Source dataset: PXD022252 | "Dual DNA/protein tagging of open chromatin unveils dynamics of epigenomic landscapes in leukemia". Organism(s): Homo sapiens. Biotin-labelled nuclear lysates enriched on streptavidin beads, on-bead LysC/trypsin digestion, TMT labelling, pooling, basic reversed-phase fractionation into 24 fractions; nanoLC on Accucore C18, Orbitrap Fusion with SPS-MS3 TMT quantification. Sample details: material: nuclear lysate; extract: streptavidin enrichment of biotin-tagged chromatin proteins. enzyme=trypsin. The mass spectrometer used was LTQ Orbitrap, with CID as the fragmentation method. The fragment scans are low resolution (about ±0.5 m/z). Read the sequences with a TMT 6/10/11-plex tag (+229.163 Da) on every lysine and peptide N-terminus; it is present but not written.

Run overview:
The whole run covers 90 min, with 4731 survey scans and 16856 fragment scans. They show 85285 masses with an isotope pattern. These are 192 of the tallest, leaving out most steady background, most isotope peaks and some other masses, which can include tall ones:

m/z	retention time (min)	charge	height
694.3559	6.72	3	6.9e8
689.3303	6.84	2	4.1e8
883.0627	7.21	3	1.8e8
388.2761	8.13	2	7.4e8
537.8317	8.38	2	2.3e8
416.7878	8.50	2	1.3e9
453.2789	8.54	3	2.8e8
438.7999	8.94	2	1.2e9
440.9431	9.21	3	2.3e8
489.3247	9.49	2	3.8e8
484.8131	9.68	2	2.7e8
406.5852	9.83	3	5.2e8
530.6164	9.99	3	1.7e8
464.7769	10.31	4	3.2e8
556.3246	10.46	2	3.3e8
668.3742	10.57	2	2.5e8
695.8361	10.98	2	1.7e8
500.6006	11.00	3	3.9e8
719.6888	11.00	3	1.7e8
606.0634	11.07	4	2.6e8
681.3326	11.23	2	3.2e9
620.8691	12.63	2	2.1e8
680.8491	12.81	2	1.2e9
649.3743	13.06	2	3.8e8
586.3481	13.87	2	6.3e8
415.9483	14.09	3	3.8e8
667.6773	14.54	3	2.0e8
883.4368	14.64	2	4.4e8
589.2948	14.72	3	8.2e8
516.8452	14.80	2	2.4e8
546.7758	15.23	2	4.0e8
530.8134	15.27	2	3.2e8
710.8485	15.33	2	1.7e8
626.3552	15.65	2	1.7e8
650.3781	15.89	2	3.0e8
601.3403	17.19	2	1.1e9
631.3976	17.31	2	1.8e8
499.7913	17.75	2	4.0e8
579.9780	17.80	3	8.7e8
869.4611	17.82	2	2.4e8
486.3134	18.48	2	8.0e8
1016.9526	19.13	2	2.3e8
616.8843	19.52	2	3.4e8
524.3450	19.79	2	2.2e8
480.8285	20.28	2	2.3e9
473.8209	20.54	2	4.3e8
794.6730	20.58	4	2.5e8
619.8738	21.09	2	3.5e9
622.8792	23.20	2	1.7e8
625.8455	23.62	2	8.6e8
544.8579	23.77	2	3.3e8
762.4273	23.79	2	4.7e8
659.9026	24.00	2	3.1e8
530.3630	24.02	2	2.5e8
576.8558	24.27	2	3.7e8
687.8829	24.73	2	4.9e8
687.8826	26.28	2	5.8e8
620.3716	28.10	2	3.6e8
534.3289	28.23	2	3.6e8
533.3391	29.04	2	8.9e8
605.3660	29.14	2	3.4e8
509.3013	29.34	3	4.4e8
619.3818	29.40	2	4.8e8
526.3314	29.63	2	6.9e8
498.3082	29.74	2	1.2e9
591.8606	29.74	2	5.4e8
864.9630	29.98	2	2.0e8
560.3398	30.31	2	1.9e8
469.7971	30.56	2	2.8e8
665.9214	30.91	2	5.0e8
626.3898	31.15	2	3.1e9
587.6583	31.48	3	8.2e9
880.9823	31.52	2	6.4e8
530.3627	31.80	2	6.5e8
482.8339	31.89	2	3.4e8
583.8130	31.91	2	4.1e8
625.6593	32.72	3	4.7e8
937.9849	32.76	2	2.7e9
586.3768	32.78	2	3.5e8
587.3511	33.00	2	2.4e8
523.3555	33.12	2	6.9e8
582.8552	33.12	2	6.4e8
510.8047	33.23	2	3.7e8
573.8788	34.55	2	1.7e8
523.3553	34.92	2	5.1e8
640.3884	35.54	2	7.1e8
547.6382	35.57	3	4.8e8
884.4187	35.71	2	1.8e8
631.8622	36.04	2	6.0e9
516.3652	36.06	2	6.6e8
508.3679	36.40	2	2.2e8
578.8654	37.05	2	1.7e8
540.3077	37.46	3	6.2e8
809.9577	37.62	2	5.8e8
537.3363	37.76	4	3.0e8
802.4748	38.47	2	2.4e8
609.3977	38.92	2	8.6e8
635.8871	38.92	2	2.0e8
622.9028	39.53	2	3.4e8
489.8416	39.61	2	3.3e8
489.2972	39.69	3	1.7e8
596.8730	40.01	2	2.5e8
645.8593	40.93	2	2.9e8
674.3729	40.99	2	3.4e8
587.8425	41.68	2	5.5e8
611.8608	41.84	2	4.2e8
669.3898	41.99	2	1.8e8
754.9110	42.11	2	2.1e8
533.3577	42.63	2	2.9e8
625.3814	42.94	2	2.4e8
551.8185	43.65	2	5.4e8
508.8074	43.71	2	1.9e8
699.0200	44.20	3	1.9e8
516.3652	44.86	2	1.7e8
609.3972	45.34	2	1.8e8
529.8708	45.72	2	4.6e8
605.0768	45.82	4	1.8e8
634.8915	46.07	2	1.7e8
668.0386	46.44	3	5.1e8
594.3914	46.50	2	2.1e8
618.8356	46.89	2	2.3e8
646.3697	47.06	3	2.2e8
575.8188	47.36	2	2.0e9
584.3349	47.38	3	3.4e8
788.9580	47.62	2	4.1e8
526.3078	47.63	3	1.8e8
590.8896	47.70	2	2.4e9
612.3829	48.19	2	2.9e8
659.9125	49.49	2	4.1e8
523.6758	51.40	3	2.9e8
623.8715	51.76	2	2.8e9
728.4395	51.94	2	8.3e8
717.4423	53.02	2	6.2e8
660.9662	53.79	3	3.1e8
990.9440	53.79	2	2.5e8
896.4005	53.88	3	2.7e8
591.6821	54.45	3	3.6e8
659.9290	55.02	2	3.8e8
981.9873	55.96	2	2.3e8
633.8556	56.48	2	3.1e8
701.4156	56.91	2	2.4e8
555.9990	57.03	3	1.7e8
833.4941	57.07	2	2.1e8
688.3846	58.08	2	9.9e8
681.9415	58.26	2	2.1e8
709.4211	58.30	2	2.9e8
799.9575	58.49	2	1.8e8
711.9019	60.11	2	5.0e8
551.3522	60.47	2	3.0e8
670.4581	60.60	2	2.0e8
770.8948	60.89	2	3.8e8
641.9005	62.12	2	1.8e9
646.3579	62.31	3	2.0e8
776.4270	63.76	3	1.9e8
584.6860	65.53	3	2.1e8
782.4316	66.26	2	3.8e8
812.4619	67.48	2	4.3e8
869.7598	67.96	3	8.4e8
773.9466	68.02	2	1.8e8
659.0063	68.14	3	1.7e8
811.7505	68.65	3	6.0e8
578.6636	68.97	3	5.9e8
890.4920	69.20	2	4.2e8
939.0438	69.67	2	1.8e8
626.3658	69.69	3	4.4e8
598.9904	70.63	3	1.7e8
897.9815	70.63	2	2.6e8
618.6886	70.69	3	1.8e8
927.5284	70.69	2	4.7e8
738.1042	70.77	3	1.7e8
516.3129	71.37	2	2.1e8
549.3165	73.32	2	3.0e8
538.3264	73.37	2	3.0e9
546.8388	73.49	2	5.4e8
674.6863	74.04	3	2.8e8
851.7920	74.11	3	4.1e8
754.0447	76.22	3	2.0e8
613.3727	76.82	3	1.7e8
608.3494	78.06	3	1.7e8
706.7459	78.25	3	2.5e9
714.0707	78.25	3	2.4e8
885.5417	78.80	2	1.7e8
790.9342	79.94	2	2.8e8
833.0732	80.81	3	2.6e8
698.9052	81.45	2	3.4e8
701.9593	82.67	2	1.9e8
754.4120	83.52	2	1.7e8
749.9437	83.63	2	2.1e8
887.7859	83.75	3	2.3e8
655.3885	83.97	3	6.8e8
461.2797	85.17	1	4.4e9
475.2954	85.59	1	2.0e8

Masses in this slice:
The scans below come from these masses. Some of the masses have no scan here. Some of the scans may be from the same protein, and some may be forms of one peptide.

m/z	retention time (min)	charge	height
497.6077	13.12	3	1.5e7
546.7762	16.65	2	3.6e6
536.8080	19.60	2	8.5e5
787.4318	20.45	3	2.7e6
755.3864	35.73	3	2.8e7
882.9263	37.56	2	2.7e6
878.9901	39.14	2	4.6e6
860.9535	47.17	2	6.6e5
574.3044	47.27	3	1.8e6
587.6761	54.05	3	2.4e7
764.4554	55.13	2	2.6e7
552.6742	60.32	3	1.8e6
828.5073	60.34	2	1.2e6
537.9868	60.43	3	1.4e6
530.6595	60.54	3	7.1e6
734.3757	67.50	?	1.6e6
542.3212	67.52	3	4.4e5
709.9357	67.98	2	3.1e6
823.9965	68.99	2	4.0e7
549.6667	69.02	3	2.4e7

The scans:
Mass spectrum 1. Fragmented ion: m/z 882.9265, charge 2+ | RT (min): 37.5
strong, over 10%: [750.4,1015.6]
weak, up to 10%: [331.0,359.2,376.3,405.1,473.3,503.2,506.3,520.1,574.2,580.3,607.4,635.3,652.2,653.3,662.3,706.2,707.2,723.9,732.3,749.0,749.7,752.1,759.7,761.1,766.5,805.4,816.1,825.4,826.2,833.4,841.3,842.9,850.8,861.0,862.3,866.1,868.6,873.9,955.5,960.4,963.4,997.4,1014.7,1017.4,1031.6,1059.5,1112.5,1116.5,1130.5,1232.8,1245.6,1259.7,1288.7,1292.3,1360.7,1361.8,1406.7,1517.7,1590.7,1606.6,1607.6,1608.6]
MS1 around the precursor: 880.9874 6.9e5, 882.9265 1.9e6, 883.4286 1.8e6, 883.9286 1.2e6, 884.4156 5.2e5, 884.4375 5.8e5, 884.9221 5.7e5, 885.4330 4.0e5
Candidates, best first:
#1 EFEDPLVGEDTER (prob. 0.99)
Ion assignments: 359.2 b1; 405.1 y3; 506.3 b2; 520.1 y4; 635.3 b3; 706.2 y6; 707.2 y6 M+1; 750.4 b4; 873.9 p-H2O++; 960.4 b6; 997.4 y9-H2O; 1015.6 y9; 1031.6 a7; 1059.5 b7; 1112.5 y10-H2O; 1130.5 y10; 1245.6 b9; 1360.7 b10; 1361.8 b10 M+1; 1406.7 y12; 1590.7 b12

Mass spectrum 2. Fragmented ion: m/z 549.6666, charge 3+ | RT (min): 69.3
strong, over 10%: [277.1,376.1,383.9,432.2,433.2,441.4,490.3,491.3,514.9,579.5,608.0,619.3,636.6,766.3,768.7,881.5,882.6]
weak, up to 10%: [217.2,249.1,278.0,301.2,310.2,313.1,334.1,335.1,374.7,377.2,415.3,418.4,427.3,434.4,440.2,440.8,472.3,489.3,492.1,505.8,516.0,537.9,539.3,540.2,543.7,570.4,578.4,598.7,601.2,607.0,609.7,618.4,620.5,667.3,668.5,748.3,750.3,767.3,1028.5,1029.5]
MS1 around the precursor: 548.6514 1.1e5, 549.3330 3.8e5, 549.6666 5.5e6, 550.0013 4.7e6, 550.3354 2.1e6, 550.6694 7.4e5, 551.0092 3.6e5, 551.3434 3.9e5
Candidates, best first:
#1 PLVQTIFEGGK (prob. 0.99)
Ion assignments: 310.2 y4++; 334.1 b4++; 374.7 y5-H2O++; 376.1 y1; 377.2 y1 M+1; 383.9 y5++; 432.2 b6-H2O++; 433.2 y2; 434.4 y2 M+1; 441.4 b6++; 472.3 y3-H2O; 490.3 y3; 491.3 y3 M+1; 514.9 b7++; 539.3 b3; 540.2 b3 M+1; 543.7 p-H2O+++; 570.4 b8-H2O++; 579.5 b8++; 598.7 b9-H2O++; 608.0 b9++; 619.3 y4; 636.6 b10++; 667.3 b4; 668.5 b4 M+1; 750.3 b5-H2O; 766.3 y5; 767.3 y5 M+1; 881.5 b6; 882.6 b6 M+1; 1028.5 b7; 1029.5 b7 M+1

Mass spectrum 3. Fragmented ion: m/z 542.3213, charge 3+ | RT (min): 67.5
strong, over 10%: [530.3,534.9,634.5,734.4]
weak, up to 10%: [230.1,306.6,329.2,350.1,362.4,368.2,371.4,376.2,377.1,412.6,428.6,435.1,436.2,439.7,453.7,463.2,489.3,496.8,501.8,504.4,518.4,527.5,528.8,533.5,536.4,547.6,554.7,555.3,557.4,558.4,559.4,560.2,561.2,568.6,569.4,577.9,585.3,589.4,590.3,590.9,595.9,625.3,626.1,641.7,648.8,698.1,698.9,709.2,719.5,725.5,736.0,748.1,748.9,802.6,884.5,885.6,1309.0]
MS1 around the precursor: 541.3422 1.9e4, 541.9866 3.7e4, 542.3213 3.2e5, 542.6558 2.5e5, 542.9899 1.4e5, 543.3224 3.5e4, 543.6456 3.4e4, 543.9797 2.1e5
Candidates, best first:
#1 VVEVVEETIK with a sodium ion in place of a proton (+21.982 Da) (unlocalised) (prob. 0.90)
Ion assignments: 329.2 b1; 371.4 y4++; 376.2 y1; 377.1 y1 M+1; 489.3 y2; 518.4 b7++; 534.9 y7++; 536.4 p-H2O+++; 557.4 b3; 558.4 b3 M+1; 625.3 b9++; 648.8 y9++; 884.5 b6; 885.6 b6 M+1

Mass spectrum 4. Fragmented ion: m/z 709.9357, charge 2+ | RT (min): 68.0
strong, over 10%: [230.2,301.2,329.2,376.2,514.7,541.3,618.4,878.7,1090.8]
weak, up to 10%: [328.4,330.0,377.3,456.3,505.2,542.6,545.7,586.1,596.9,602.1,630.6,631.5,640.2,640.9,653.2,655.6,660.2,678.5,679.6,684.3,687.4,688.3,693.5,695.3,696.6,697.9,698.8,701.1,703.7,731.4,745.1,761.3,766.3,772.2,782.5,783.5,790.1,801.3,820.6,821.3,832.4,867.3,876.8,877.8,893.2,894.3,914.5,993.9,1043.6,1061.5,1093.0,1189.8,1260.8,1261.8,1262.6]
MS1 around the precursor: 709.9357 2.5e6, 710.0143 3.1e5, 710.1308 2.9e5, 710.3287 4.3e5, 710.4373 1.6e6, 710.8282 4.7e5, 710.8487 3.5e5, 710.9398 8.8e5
Candidates, best first:
#1 VPDFILEK (prob. 0.99)
Ion assignments: 301.2 a1; 329.2 b1; 376.2 y1; 377.3 y1 M+1; 505.2 y2; 541.3 b3; 618.4 y3; 688.3 b4; 731.4 y4; 783.5 b5-H2O; 801.3 b5; 878.7 y5; 914.5 b6; 1043.6 b7; 1090.8 y7

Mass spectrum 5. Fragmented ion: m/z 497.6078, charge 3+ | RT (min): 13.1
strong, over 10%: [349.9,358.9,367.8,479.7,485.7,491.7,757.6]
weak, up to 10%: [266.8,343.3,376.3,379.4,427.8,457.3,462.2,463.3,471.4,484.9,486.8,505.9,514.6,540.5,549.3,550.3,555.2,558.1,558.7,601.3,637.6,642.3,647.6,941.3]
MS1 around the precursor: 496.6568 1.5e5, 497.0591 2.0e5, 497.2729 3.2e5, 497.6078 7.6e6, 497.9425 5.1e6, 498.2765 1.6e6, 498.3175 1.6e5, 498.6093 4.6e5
Candidates, best first:
#1 IPDSDPSSSK (prob. 0.99)
Ion assignments: 358.9 y5-H2O++; 367.8 y5++; 376.3 y1; 427.8 b6++; 463.3 y2; 471.4 b7++; 491.7 p-H2O+++; 505.9 b8-H2O++; 514.6 b8++; 549.3 b9-H2O++; 637.6 y4; 757.6 b5

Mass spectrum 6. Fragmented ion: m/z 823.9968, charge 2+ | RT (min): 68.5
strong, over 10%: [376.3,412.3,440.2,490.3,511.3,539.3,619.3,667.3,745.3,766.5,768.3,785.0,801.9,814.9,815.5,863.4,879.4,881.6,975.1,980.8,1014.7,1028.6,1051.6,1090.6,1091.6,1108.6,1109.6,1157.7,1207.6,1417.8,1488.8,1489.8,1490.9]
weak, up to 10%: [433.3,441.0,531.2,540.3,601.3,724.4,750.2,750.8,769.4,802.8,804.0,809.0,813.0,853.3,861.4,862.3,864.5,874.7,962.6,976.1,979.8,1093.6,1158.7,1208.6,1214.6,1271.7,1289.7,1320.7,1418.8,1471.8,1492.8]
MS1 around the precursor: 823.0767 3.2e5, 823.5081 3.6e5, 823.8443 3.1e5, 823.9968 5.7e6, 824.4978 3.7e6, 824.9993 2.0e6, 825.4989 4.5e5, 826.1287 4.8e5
Same neutral mass as scan 2, in a different charge state. The peaks in common include scan 2's b4, b6, b7, y1, y2, y3, y4 and y5.
Candidates, best first:
#1 PLVQTIFEGGK (prob. 0.99)
Ion assignments: 376.3 y1; 412.3 a2; 433.3 y2; 440.2 b2 or y6++; 490.3 y3; 511.3 a3; 539.3 b3; 540.3 b3 M+1; 601.3 y4-H2O; 619.3 y4; 667.3 b4; 766.5 y5; 768.3 b5; 769.4 b5 M+1; 814.9 p-H2O++; 861.4 y6-H2O; 863.4 b6-H2O; 879.4 y6; 881.6 b6; 962.6 y7-H2O; 1028.6 b7; 1090.6 y8-H2O; 1091.6 y8-NH3; 1108.6 y8; 1109.6 y8 M+1; 1157.7 b8; 1158.7 b8 M+1; 1207.6 y9; 1208.6 y9 M+1; 1214.6 b9; 1271.7 b10; 1320.7 y10

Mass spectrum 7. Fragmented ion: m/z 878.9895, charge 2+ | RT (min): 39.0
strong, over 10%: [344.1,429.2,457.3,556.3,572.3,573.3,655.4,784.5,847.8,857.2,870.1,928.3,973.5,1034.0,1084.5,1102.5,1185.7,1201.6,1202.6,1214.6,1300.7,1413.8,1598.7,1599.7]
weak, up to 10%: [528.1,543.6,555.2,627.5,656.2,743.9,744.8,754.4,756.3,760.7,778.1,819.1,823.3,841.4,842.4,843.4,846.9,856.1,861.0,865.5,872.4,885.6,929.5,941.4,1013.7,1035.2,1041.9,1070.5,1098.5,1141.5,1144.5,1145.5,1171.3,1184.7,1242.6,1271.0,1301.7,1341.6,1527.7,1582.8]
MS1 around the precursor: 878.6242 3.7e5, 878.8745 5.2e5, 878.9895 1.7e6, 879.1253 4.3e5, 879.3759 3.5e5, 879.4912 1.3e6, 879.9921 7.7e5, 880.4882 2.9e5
Candidates, best first:
#1 NLVVETGQDGVQIR (prob. 0.99)
Ion assignments: 344.1 b1; 429.2 a2; 457.3 b2; 556.3 b3; 572.3 y5; 573.3 y5 M+1; 627.5 a4; 655.4 b4; 656.2 b4 M+1; 784.5 b5; 870.1 p-H2O++; 872.4 y8; 885.6 b6; 973.5 y9; 1070.5 b8; 1084.5 y10-H2O; 1102.5 y10; 1184.7 y11-NH3; 1185.7 b9; 1201.6 y11; 1202.6 y11 M+1; 1242.6 b10; 1300.7 y12; 1301.7 y12 M+1; 1341.6 b11; 1413.8 y13; 1582.8 b13

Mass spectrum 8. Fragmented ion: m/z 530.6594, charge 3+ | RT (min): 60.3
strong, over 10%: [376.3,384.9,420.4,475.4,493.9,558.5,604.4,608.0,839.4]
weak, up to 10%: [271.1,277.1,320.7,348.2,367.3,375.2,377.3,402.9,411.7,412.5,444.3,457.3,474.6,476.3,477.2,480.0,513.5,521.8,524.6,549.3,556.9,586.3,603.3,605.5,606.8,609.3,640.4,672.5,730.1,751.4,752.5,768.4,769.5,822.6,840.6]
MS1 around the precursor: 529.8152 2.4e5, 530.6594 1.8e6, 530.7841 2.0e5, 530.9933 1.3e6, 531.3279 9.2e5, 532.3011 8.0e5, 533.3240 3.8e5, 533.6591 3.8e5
Candidates, best first:
#1 TIPVQAFEVK (prob. 0.99)
Ion assignments: 376.3 y1; 377.3 y1 M+1; 384.9 b5++; 420.4 b6++; 444.3 b2; 475.4 y2; 476.3 y2 M+1; 493.9 b7++; 558.5 b8++; 586.3 y3-H2O; 604.4 y3; 605.5 y3 M+1; 608.0 b9++; 640.4 b4; 751.4 y4; 752.5 y4 M+1; 768.4 b5; 769.5 b5 M+1; 822.6 y5; 839.4 b6; 840.6 b6 M+1

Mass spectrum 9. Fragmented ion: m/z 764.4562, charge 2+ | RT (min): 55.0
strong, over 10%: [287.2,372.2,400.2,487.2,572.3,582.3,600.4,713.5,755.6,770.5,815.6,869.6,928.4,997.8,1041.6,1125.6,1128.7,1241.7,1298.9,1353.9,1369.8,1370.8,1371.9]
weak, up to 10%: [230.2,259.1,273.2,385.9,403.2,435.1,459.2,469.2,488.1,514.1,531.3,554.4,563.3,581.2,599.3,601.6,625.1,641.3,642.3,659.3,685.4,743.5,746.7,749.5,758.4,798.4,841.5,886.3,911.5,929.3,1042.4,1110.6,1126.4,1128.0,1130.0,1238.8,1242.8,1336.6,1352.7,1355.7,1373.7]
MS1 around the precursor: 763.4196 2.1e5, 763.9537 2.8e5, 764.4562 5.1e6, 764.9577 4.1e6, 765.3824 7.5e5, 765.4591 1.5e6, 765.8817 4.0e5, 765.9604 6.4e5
Candidates, best first:
#1 GLSIIGVQQIDR (prob. 0.99)
Ion assignments: 259.1 a1; 273.2 y2-NH3; 287.2 b1; 372.2 a2; 400.2 b2; 403.2 y3; 459.2 a3; 469.2 b3-H2O; 487.2 b3; 488.1 b3 M+1; 531.3 y4; 572.3 a4; 582.3 b4-H2O; 600.4 b4; 641.3 y5-H2O; 642.3 y5-NH3; 659.3 y5; 685.4 a5; 713.5 b5; 755.6 p-H2O++; 758.4 y6; 770.5 b6; 798.4 y7-NH3; 815.6 y7; 869.6 b7; 911.5 y8-NH3; 928.4 y8; 929.3 y8 M+1; 997.8 b8; 1041.6 y9; 1042.4 y9 M+1; 1110.6 y10-H2O; 1125.6 b9; 1126.4 b9 M+1; 1128.7 y10; 1238.8 b10; 1241.7 y11; 1242.8 y11 M+1; 1353.9 b11

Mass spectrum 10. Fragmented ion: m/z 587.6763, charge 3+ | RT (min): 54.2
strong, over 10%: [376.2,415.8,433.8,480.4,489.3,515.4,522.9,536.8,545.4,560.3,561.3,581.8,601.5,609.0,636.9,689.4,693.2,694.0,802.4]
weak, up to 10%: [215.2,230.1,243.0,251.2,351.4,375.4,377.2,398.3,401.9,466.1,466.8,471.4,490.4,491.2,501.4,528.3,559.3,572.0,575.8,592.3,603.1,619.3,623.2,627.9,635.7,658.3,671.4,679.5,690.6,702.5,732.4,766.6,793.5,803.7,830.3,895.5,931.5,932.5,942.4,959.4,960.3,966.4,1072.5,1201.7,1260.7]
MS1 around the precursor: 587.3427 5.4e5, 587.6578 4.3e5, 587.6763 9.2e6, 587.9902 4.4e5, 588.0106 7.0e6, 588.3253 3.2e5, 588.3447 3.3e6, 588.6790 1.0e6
Candidates, best first:
#1 RDLSEELEALK (prob. 0.99)
Ion assignments: 251.2 b2++; 376.2 y1; 377.2 y1 M+1; 401.9 y5++; 415.8 b5++; 466.1 y6++; 480.4 b6++; 489.3 y2; 490.4 y2 M+1; 536.8 b7++; 560.3 y3; 561.3 y3 M+1; 581.8 p-H2O+++; 601.5 b8++; 636.9 b9++; 671.4 y4-H2O; 689.4 y4; 690.6 y4 M+1; 693.2 b10++; 802.4 y5; 830.3 b5; 931.5 y6; 932.5 y6 M+1; 942.4 b6-NH3; 959.4 b6; 960.3 b6 M+1; 1072.5 b7; 1201.7 b8; 1260.7 y9

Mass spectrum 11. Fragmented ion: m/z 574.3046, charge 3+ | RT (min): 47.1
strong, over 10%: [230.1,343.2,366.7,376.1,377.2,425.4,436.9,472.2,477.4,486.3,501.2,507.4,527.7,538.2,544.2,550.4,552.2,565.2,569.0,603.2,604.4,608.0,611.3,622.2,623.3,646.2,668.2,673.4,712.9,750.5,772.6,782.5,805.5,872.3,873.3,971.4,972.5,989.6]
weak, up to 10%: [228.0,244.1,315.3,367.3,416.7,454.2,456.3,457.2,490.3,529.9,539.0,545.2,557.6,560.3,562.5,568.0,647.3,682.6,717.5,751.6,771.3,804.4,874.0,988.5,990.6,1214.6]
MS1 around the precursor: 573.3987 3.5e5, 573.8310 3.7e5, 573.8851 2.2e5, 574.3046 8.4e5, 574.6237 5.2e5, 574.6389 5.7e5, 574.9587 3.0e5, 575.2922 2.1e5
Candidates, best first:
#1 IN[Deamidated]GMPEVQDMK (prob. 0.90)
Ion assignments: 315.3 a1; 343.2 b1; 376.1 y1; 377.2 y1 M+1; 425.4 y5++; 436.9 b6++; 486.3 b7++; 507.4 y2; 538.2 y7++; 550.4 b8++; 608.0 b9++; 622.2 y3; 623.3 y3 M+1; 646.2 b4; 647.3 b4 M+1; 673.4 b10++; 750.5 y4; 751.6 y4 M+1; 872.3 b6; 873.3 b6 M+1; 971.4 b7; 972.5 b7 M+1; 1214.6 b9

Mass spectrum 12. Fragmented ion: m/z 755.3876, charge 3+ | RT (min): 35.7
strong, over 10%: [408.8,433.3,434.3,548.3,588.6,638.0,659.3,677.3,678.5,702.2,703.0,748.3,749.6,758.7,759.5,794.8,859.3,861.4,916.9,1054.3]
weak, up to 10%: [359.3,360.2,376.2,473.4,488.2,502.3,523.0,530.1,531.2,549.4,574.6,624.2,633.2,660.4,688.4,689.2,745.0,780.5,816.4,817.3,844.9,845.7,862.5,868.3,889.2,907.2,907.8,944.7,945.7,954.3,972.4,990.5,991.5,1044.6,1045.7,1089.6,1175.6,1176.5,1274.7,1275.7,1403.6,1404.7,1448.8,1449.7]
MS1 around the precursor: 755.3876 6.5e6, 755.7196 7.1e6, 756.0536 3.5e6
Candidates, best first:
#1 EERGDEVMVELAEN[Deamidated]GK (prob. 0.99)
Ion assignments: 376.2 y1; 408.8 b5++; 433.3 y2; 434.3 y2 M+1; 473.4 b6++; 488.2 b2; 548.3 y3; 549.4 y3 M+1; 588.6 b8++; 638.0 b9++; 659.3 y4-H2O; 677.3 y4; 702.2 b10++; 748.3 y5; 749.6 p-H2O+++; 758.7 b11++; 794.8 b12++; 816.4 b5; 817.3 b5 M+1; 859.3 b13++; 861.4 y6; 862.5 y6 M+1; 916.9 b14++; 972.4 y7-H2O; 990.5 y7; 991.5 y7 M+1; 1044.6 b7; 1089.6 y8; 1175.6 b8; 1176.5 b8 M+1; 1274.7 b9; 1403.6 b10; 1404.7 b10 M+1; 1448.8 y11; 1449.7 y11 M+1

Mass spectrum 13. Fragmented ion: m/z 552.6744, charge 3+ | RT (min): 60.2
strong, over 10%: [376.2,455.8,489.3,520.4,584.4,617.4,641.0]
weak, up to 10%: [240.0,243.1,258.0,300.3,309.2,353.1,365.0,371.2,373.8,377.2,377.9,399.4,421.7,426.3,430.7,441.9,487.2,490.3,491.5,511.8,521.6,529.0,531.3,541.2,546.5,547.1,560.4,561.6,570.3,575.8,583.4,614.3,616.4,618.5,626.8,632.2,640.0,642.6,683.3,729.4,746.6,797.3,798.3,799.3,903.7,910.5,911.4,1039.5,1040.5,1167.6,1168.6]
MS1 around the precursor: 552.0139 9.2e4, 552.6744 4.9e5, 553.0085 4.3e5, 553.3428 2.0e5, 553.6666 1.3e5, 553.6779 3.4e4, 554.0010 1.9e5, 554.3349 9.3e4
Candidates, best first:
#1 PVGSLNIEQLK (prob. 0.99)
Ion assignments: 309.2 y3++; 373.8 y4++; 376.2 y1; 377.2 y1 M+1; 426.3 b2; 455.8 b7++; 489.3 y2; 490.3 y2 M+1; 520.4 b8++; 584.4 b9++; 617.4 y3; 618.5 y3 M+1; 641.0 b10++; 683.3 b5; 729.4 y4-NH3; 797.3 b6; 798.3 b6 M+1; 910.5 b7; 911.4 b7 M+1; 1039.5 b8; 1040.5 b8 M+1; 1167.6 b9

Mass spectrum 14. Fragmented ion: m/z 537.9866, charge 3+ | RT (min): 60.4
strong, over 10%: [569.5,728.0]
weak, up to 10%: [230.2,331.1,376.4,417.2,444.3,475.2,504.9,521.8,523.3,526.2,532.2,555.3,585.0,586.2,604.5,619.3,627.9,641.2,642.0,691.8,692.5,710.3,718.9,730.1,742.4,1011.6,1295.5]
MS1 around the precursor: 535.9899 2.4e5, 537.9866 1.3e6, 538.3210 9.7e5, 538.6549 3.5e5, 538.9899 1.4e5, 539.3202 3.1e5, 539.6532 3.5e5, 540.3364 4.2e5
Candidates, best first:
#1 TIPVQAFEVK + a sodium ion in place of a proton (+21.982 Da) (site open) (prob. 0.40)
#2 TIYTIDGSRK (prob. 0.20)
Ion assignments for the first candidate: 376.4 y1; 444.3 b2; 475.2 y2; 523.3 b3-H2O; 532.2 p-H2O+++; 569.5 b8++; 585.0 y8++; 619.3 b9++; 641.2 y9++

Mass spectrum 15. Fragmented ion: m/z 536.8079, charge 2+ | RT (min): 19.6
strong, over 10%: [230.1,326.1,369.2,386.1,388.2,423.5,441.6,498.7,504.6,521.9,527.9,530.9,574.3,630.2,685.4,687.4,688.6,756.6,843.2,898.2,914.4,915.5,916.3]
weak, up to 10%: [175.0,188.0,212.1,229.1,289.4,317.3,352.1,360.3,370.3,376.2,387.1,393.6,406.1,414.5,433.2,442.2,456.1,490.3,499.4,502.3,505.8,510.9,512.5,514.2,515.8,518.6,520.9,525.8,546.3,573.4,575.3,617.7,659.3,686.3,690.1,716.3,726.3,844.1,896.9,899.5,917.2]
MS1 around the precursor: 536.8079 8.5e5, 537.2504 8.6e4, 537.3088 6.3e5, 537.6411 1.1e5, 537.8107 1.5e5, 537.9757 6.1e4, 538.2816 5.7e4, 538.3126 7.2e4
Candidates, best first:
#1 SAWLPGGR (prob. 0.85)
Ion assignments: 175.0 y1; 317.3 b1; 360.3 a2; 386.1 y4; 387.1 y4 M+1; 388.2 b2; 499.4 y5; 527.9 p-H2O++; 546.3 a3; 574.3 b3; 575.3 b3 M+1; 685.4 y6; 686.3 y6 M+1; 687.4 b4; 688.6 b4 M+1; 756.6 y7

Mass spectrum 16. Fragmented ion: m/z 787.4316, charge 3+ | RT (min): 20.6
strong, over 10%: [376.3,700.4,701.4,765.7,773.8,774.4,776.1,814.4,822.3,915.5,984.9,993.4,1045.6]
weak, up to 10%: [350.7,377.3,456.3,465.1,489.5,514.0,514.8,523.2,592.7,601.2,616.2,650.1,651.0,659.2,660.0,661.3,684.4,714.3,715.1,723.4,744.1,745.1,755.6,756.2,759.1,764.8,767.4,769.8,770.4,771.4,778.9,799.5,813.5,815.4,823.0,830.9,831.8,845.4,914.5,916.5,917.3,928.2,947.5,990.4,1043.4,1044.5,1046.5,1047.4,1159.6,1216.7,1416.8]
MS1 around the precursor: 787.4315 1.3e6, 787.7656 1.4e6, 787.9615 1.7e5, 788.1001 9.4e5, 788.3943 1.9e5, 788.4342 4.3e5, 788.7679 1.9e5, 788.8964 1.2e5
Candidates, best first:
#1 TQADVTTVNGTQTNPNIK (prob. 0.99)
Ion assignments: 350.7 y4++; 376.3 y1; 377.3 y1 M+1; 601.2 y9++; 700.4 y4; 701.4 y4 M+1; 714.3 b12-H2O++; 723.4 b12++; 764.8 b13-H2O++; 773.8 b13++; 814.4 y5; 815.4 y5 M+1; 822.3 b14-H2O++ or b14-NH3++; 830.9 b14++; 845.4 b6; 915.5 y6; 916.5 y6 M+1; 993.4 b17++; 1045.6 b8; 1046.5 b8 M+1; 1159.6 b9

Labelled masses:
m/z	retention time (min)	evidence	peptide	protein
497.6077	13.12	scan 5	IPDSDPSSSK	FDFT1
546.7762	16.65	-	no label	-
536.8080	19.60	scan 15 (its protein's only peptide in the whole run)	SAWLPGGR	KDM6B (rests on one peptide)
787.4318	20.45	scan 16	TQADVTTVNGTQTNPNIK	CKAP2L
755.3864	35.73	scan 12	EERGDEVMVELAEN[Deamidated]GK	MYH10
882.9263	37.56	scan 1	EFEDPLVGEDTER	FDFT1
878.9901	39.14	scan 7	NLVVETGQDGVQIR	GPATCH4
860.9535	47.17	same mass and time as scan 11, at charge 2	IN[Deamidated]GMPEVQDMK	CKAP2L
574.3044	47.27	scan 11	IN[Deamidated]GMPEVQDMK	CKAP2L
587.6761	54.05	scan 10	RDLSEELEALK	MYH10
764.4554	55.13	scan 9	GLSIIGVQQIDR	CDKAL1
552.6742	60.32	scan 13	PVGSLNIEQLK	CKAP2L
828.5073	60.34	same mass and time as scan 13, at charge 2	PVGSLNIEQLK	CKAP2L
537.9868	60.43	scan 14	TIPVQAFEVK + a sodium ion in place of a proton (+21.982 Da) (site open) (only a guess)	INPPL1, if the peptide is right
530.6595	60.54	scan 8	TIPVQAFEVK	INPPL1
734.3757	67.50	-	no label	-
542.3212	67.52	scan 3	VVEVVEETIK with a sodium ion in place of a proton (+21.982 Da) (unlocalised)	CDKAL1
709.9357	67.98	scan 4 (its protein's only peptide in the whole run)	VPDFILEK	ARHGAP11A (rests on one peptide)
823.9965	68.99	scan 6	PLVQTIFEGGK	KIF2C
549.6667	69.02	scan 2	PLVQTIFEGGK	KIF2C

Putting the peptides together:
- Scans 1 and 5: 2 peptides of Squalene synthase (FDFT1, P37268). These scans cover residues 191-203 and 349-358 of its 417 residues.
- Scans 3 and 9: 2 peptides of Threonylcarbamoyladenosine tRNA methylthiotransferase (CDKAL1, Q5VV42). These scans cover residues 151-172 of its 579 residues.
- Scans 10 and 12: 2 peptides of Myosin-10 (MYH10, P35580). These scans cover residues 52-67 and 1142-1152 of its 1976 residues.
- Scans 11, 13 and 16: 3 peptides of Cytoskeleton-associated protein 2-like (CKAP2L, Q8IYA6). These scans cover residues 138-148, 439-456 and 672-682 of its 745 residues.